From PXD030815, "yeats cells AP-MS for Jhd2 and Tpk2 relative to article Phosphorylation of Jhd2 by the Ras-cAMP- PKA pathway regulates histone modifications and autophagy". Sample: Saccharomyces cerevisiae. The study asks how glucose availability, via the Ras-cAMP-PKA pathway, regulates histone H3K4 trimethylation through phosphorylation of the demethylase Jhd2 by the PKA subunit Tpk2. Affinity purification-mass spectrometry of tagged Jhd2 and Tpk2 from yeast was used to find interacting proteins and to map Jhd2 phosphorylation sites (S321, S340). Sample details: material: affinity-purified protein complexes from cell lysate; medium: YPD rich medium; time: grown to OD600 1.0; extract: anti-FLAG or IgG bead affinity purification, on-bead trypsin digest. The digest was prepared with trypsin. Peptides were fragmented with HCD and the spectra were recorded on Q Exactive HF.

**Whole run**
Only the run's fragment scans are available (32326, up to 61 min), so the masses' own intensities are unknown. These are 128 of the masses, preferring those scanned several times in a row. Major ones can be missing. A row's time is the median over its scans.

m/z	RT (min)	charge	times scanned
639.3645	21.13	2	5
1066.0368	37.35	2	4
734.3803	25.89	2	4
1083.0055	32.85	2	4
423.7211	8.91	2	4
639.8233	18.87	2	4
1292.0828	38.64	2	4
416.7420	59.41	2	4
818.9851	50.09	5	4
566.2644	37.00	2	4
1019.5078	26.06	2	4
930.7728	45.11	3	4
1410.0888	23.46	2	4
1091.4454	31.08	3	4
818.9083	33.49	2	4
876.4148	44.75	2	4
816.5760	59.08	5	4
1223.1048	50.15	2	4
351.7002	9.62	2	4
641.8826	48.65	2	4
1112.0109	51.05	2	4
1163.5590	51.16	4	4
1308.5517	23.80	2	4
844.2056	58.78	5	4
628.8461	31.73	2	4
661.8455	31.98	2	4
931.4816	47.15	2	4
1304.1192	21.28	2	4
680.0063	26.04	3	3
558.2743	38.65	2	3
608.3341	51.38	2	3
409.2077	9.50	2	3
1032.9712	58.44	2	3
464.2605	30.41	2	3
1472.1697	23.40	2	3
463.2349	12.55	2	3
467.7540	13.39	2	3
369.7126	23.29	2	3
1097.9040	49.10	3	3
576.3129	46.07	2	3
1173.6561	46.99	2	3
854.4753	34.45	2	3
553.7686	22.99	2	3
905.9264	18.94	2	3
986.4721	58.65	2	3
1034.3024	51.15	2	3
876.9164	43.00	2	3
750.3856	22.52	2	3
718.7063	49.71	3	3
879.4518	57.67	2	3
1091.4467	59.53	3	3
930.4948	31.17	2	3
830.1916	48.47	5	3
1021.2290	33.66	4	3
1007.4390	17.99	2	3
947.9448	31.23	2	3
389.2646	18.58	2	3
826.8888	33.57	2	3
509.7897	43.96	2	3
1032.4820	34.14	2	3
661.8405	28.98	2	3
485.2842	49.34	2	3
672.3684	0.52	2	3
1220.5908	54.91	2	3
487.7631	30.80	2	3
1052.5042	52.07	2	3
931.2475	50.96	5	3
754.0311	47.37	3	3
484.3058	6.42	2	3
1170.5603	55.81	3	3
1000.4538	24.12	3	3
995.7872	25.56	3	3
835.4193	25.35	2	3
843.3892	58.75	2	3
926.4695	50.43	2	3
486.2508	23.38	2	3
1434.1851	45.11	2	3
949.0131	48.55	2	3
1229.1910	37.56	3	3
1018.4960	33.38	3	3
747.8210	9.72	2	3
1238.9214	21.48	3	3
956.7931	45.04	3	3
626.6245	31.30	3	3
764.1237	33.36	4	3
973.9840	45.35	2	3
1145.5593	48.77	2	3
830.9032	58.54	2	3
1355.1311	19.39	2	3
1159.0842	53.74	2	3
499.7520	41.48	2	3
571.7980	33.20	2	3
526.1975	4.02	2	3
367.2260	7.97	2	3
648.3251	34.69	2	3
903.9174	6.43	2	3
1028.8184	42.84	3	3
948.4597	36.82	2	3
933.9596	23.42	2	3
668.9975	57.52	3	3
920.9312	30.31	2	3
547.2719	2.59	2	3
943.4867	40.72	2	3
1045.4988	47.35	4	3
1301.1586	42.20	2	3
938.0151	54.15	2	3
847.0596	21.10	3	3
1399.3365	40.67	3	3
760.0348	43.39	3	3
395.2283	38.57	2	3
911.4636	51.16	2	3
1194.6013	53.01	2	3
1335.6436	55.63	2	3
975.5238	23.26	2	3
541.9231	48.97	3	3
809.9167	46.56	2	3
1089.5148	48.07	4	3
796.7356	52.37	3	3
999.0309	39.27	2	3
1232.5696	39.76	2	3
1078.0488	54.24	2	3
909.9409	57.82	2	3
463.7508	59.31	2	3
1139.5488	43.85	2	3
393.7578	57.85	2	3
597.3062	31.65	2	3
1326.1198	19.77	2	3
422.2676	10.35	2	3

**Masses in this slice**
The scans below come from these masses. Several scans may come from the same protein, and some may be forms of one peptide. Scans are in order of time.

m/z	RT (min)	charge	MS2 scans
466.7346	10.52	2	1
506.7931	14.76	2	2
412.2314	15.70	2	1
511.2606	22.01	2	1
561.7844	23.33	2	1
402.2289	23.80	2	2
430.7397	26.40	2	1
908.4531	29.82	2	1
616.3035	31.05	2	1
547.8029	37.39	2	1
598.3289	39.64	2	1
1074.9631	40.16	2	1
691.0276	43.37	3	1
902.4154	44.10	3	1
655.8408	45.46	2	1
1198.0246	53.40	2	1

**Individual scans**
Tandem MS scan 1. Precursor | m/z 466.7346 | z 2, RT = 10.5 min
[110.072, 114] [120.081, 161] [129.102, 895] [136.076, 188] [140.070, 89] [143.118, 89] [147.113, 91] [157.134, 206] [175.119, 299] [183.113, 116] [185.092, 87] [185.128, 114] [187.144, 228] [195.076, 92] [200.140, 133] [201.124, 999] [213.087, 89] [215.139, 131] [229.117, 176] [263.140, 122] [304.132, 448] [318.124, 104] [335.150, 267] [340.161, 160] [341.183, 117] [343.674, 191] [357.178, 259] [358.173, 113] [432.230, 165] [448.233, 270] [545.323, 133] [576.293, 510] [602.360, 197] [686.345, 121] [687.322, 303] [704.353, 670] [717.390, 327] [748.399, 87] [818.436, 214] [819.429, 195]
Marked peaks: y1 175.119; y2 335.150; y3 448.233; y4 576.293; y5 704.353; b2 229.117; b3 357.178; y2-NH3 318.124; y5-NH3 687.322; a2 201.124
Possible peptides:
#1 DLQQIC[Carbamidomethyl]R (prob. 99%)

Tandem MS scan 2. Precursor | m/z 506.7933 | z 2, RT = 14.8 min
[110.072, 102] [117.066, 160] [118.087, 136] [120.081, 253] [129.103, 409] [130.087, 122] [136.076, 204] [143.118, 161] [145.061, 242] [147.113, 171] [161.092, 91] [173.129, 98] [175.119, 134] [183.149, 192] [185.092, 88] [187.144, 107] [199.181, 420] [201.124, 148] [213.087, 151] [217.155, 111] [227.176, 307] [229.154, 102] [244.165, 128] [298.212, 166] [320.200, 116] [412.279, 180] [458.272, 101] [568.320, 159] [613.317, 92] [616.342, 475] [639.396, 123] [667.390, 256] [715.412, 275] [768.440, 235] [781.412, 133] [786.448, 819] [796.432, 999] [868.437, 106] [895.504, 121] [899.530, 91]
Marked peaks: no assignments
Possible peptides: unassigned

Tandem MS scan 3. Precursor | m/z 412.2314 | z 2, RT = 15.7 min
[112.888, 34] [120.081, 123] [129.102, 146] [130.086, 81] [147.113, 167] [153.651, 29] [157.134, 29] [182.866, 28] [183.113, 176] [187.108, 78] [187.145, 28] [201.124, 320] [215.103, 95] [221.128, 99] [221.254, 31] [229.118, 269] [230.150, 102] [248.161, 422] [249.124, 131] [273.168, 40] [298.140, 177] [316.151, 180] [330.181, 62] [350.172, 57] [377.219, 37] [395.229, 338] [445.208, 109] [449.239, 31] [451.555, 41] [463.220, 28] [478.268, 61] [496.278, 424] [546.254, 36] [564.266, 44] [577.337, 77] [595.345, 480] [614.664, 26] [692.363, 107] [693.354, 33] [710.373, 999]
Marked peaks: y1 147.113; y2 248.161; y3 395.229; y4 496.278; y5 595.345; y6 710.373; b2 229.118; y1-H2O 129.102; y1-NH3 130.086; y2-H2O 230.150; y3-H2O 377.219; y4-H2O 478.268; y5-H2O 577.337; y6-H2O 692.363; a2 201.124; int DV-CO 187.108; int DV 215.103; int TF-CO 221.128; int TF 249.124; int DVT-H2O 298.140; int DVT 316.151; int TFT 350.172; int VTFT 449.239; int DVTF 463.220; F immonium 120.081
Possible peptides:
#1 IDVTFTK (prob. 99%)

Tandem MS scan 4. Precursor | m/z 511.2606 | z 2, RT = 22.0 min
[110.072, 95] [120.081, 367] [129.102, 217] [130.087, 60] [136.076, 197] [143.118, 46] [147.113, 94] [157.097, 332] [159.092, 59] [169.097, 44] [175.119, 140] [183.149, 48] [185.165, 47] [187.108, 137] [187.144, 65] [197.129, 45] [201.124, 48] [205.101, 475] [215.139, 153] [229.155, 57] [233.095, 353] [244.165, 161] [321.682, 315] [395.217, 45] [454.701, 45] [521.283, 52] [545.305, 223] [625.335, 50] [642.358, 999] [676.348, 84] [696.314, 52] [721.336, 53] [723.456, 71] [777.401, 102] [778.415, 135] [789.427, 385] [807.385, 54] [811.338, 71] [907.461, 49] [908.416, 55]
Marked peaks: y1 175.119; y5 545.305; y6 642.358; y6++ 321.682; y7 789.427; y7++ 395.217; b2 233.095; y6-NH3 625.335; a2 205.101; F immonium 120.081
Possible peptides:
#1 TMFPGIAER (prob. 98%)

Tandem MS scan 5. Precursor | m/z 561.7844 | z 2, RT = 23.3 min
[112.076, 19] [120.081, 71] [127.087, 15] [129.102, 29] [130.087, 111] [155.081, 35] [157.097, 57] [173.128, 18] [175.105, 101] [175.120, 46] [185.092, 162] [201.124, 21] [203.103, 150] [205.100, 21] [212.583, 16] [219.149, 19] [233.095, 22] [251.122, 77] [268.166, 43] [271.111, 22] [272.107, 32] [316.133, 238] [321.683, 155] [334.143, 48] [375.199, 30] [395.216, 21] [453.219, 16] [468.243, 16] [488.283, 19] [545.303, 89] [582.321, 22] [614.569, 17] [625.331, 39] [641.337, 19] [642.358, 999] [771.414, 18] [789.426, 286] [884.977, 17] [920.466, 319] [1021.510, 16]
Relative to scan 4, this peptide measures about 101.05 Da heavier. Recurring here: scan 4's y1, y5, y6, y6++, y7 and y7++. Moved by the same mass: that scan's b2 to 334.143 (b3 here).
Marked peaks: y1 175.120; y3 375.199; y4 488.283; y5 545.303; y6 642.358; y6++ 321.683; y7 789.426; y7++ 395.216; y8 920.466; y9 1021.510; b2 203.103; b3 334.143; y6-NH3 625.331; y7-H2O 771.414; b2-H2O 185.092; b3-H2O 316.133; a2 175.105; int PG-CO 127.087; int PG 155.081; int TM-CO 205.100; int TM 233.095; int PGI 268.166; int PGIAE 468.243; F immonium 120.081
Possible peptides:
#1 TTMFPGIAER (prob. 99%)

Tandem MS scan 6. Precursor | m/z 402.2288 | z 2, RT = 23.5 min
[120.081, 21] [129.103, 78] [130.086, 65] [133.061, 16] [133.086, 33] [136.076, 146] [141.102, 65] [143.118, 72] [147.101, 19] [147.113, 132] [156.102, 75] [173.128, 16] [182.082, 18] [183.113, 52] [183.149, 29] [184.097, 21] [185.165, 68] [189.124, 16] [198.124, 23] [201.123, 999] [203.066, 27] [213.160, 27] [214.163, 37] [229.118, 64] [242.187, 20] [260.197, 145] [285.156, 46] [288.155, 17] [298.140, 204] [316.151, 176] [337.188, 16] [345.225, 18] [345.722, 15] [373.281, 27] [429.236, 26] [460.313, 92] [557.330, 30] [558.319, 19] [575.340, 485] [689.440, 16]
Marked peaks: y1 147.113; y2 260.197; y3 373.281; y4 460.313; y5 575.340; b2 229.118; y1-H2O 129.103; y1-NH3 130.086; y2-H2O 242.187; y5-H2O 557.330; y5-NH3 558.319; a2 201.123; a3 316.151; int DS 203.066; int IDSL 429.236
Possible peptides:
#1 DIDSLIK (prob. 99%)

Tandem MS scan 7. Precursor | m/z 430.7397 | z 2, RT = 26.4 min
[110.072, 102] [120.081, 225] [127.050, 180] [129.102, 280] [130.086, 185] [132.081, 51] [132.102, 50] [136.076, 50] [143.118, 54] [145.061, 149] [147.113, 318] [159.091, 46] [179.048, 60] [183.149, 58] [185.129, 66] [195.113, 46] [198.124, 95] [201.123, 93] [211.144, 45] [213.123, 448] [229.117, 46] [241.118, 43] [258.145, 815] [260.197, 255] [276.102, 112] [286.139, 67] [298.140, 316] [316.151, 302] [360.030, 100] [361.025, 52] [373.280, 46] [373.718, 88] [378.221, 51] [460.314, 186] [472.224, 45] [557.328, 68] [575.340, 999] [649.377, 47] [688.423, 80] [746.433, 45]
Marked peaks: y1 147.113; y2 260.197; y3 373.280; y4 460.314; y5 575.340; y6 688.423; b2 286.139; y1-H2O 129.102; y1-NH3 130.086; y5-H2O 557.328; a1 145.061; a2 258.145; int SL 201.123; int ID 229.117; int IDS-H2O 298.140; int IDS 316.151
Possible peptides:
#1 D[Carbamidomethyl]IDSLIK (prob. 45%)
#2 [Carbamidomethyl]-DIDSLIK (prob. 40%)
These differ only in where the modification sits.

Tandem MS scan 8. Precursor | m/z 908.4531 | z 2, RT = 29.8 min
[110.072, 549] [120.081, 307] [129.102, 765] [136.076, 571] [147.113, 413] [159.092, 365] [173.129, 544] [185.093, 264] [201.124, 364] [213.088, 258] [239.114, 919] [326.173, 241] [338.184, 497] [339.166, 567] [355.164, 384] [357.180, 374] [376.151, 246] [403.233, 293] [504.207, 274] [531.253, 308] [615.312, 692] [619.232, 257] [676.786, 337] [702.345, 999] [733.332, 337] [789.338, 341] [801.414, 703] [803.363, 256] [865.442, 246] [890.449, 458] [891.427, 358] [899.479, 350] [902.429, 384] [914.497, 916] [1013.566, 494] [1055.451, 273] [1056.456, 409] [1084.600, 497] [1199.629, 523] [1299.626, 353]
Marked peaks: y1 147.113; y5 403.233; y7 615.312; y8 702.345; y9 801.414; y10 914.497; y11 1013.566; y12 1084.600; y13 1199.629; b3 326.173; b7 803.363; b8 902.429; y1-H2O 129.102; y2-NH3 201.124; int SP 185.093; int PD 213.088; int PDY 376.151; Y immonium 136.076
Possible peptides:
#1 IPDYQDAVIVSPDAGGAK (prob. 90%)

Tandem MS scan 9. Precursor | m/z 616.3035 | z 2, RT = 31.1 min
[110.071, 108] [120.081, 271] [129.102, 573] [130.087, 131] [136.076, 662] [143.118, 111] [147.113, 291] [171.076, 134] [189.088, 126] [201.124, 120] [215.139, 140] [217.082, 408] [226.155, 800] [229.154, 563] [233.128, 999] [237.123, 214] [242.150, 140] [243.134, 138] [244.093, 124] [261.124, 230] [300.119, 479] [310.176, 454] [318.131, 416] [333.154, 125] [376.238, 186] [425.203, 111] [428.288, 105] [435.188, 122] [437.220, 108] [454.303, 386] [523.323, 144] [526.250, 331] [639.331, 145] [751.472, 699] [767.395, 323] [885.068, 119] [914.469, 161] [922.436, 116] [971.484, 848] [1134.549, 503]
Marked peaks: y1 147.113; y2 310.176; y3 425.203; y4 526.250; y5 639.331; y7 767.395; y8 914.469; y9 971.484; y10 1134.549; b2 261.124; b9 922.436; y1-H2O 129.102; y1-NH3 130.087; a2 233.128; int TD-CO 189.088; int IT 215.139; int TD 217.082; int GAI 242.150; int GFGA 333.154; F immonium 120.081; Y immonium 136.076
Possible peptides:
#1 PYGFGAITDYK (prob. 99%)

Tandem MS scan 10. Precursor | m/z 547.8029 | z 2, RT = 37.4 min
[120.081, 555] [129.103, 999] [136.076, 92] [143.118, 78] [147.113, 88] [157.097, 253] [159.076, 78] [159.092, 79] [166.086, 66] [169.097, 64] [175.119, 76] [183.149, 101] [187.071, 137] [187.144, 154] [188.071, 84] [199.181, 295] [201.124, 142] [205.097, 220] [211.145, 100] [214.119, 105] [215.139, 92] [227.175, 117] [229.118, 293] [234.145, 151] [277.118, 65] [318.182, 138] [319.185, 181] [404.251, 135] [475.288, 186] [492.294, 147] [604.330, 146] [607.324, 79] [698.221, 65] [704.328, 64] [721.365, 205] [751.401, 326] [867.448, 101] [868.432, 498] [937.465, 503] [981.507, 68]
Marked peaks: y1 175.119; y4 492.294; y5 607.324; y6 721.365; y7 868.432; y8 981.507; b2 227.175; y6-NH3 704.328; a2 199.181; int AFV 318.182; F immonium 120.081
Possible peptides:
#1 LLFNDAFVR (prob. 99%)

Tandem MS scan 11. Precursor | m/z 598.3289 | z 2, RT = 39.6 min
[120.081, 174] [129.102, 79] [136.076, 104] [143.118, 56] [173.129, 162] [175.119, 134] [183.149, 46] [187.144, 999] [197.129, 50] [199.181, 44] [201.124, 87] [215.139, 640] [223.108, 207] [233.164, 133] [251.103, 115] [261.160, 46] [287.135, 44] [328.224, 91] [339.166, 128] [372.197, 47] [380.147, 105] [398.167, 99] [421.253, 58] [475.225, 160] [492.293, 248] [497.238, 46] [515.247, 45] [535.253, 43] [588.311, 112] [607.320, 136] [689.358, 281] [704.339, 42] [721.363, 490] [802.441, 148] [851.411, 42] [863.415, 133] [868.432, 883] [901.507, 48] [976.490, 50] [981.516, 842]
Compared with scan 10, the neutral mass is about 101.05 Da heavier. The peaks in common include scan 10's y1, y4, y5, y6, y7 and y8. Shifted by that mass: scan 10's b2 to 328.224 (b3 here).
Marked peaks: y1 175.119; y3 421.253; y4 492.293; y5 607.320; y6 721.363; y7 868.432; y8 981.516; b2 215.139; b3 328.224; y6-NH3 704.339; y7-NH3 851.411; b2-H2O 197.129; a2 187.144; int LF-CO 233.164; int LF 261.160; F immonium 120.081
Possible peptides:
#1 TLLFNDAFVR (prob. 99%)

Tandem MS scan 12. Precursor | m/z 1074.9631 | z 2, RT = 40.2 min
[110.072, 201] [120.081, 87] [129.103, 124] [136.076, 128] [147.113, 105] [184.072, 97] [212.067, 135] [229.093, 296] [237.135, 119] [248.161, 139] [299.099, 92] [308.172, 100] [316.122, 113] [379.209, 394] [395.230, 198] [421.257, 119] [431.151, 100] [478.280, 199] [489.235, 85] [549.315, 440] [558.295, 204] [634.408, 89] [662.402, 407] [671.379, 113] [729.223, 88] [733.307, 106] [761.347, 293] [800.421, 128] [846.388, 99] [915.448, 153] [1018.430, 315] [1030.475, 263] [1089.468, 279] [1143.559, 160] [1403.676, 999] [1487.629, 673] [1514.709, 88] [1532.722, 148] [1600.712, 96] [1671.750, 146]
Marked peaks: y1 147.113; y2 248.161; y3 395.230; y4 558.295; y5 671.379; y6 800.421; y7 915.448; y8 1030.475; y9 1143.559; y11 1403.676; y12 1532.722; b2 229.093; b3 316.122; b4 431.151; y1-H2O 129.103; y12-H2O 1514.709; b2-NH3 212.067; b3-NH3 299.099; int PYID 489.235; int PYIDDE 733.307; F immonium 120.081; Y immonium 136.076
Possible peptides:
#1 NNSDGEEPYIDDELYFTK (prob. 99%)

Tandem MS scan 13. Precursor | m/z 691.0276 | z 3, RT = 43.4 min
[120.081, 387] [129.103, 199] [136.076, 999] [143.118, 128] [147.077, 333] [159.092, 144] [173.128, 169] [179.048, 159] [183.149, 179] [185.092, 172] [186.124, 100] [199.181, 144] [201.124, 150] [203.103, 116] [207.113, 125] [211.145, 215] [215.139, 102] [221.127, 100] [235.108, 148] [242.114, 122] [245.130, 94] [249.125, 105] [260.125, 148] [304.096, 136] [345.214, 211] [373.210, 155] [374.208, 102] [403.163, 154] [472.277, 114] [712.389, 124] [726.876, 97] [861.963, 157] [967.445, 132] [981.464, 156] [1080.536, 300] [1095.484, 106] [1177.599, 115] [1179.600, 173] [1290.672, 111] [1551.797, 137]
Marked peaks: y2 147.077; b2 203.103; b3 260.125; b4 373.210; b5 472.277; b15++ 726.876; b16 1551.797; b2-H2O 185.092; b3-H2O 242.114; a4 345.214; int PIY 374.208; Y immonium 136.076
Possible peptides:
#1 TTGIVLDSGDGVTHVVPIYAG (prob. 90%)

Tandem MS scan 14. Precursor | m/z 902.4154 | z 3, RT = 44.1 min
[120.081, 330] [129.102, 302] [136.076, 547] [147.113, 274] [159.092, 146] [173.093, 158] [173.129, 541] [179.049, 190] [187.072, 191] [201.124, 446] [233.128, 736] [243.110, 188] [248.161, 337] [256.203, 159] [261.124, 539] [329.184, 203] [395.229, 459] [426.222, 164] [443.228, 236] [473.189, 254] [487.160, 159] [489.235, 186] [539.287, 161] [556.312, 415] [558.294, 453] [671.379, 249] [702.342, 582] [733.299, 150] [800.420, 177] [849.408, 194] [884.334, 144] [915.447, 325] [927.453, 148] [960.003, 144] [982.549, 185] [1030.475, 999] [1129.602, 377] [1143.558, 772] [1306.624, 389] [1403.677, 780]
Marked peaks: y1 147.113; y2 248.161; y3 395.229; y4 558.294; y5 671.379; y6 800.420; y7 915.447; y8 1030.475; y9 1143.558; y10 1306.624; y11 1403.677; y11++ 702.342; b2 201.124; b3 329.184; b4 443.228; b5 556.312; y1-H2O 129.102; b5-NH3 539.287; a2 173.129; int GE 187.072; int PY-CO 233.128; int QN 243.110; int PY 261.124; int IDDE 473.189; int PYID 489.235; F immonium 120.081; Y immonium 136.076
Possible peptides:
#1 SIQNLNNSDGEEPYIDDELYFTK picked at isotope +1 (prob. 98%)

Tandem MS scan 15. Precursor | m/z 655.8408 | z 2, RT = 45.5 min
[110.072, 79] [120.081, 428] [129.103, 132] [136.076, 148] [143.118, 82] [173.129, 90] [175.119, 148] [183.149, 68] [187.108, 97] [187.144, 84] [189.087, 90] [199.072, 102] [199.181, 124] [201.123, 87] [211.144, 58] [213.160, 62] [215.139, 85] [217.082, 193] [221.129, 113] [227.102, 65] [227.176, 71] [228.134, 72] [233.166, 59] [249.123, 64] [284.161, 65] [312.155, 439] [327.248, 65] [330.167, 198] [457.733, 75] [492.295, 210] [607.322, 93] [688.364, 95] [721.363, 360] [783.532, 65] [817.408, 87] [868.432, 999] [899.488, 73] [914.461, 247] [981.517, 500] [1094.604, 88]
Compared with scan 11, this peptide measures about 115.02 Da heavier. Recurring here: scan 11's y1, y4, y5, y6, y7 and y8. Shifted by that mass: scan 11's b2 to 330.167 (b3 here).
Marked peaks: y1 175.119; y4 492.295; y5 607.322; y6 721.363; y7 868.432; y8 981.517; y9 1094.604; b2 217.082; b3 330.167; b2-H2O 199.072; b3-H2O 312.155; a2 189.087; int TL-CO 187.144; int LL-CO 199.181; int TL 215.139; int LL 227.176; F immonium 120.081
Possible peptides:
#1 DTLLFNDAFVR (prob. 99%)

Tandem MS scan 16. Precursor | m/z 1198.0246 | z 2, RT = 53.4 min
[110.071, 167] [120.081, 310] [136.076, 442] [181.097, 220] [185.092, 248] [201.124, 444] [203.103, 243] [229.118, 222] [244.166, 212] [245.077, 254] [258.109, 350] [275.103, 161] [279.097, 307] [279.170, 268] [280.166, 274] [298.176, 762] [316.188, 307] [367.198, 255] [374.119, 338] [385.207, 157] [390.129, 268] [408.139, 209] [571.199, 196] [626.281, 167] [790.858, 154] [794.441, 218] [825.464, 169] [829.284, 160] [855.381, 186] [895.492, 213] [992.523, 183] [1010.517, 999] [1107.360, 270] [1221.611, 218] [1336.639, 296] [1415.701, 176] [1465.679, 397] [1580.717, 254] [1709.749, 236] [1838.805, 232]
Marked peaks: y2 279.170; b2 203.103; b3 316.188; b7 794.441; b8 895.492; b9 1010.517; b11 1221.611; b12 1336.639; b13 1465.679; b14 1580.717; b14++ 790.858; b15 1709.749; b15++ 855.381; b16 1838.805; b2-H2O 185.092; b3-H2O 298.176; int EV-CO 201.124; int EV 229.118; int DE 245.077; int YD 279.097; int EDE 374.119; int EYD-H2O 390.129; int EYD 408.139; int PNDED 571.199; H immonium 110.071; F immonium 120.081; Y immonium 136.076
Possible peptides:
#1 TTLLEVHTDPNDEDEEYDIF (prob. 99%)

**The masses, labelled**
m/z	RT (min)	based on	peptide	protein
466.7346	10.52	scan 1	DLQQIC[Carbamidomethyl]R	RPL9A (or a close relative)
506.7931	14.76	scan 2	unlabelled	-
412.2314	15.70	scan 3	IDVTFTK	RPL9A (or a close relative)
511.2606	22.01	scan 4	TMFPGIAER	ACT1
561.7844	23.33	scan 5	TTMFPGIAER	ACT1
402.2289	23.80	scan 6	DIDSLIK	JHD2
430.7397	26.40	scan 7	D[Carbamidomethyl]IDSLIK (site uncertain)	JHD2
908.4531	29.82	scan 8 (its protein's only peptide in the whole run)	IPDYQDAVIVSPDAGGAK	PRS5 (rests on one peptide)
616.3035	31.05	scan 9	PYGFGAITDYK	JHD2
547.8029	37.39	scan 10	LLFNDAFVR	JHD2
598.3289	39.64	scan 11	TLLFNDAFVR	JHD2
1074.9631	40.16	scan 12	NNSDGEEPYIDDELYFTK	JHD2
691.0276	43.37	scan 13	TTGIVLDSGDGVTHVVPIYAG	ACT1
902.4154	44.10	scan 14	SIQNLNNSDGEEPYIDDELYFTK picked at isotope +1	JHD2
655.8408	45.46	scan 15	DTLLFNDAFVR	JHD2
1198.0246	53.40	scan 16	TTLLEVHTDPNDEDEEYDIF	JHD2

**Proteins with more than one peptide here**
- Scans 1 and 3: 2 peptides of Large ribosomal subunit protein uL6A (RPL9A, P05738). These scans cover residues 41-47 and 160-166 of its 191 residues. Each could also come from a close relative.
- Scans 4, 5 and 13: 3 peptides of Actin (ACT1, P60010). These scans cover residues 148-168 and 303-312 of its 375 residues.
- Scans 6, 7, 9, 10, 11, 12, 14, 15 and 16: 8 peptides of Histone demethylase JHD2 (JHD2, P47156). These scans cover residues 539-549, 573-583, 610-629, 688-710 and 714-720 of its 728 residues.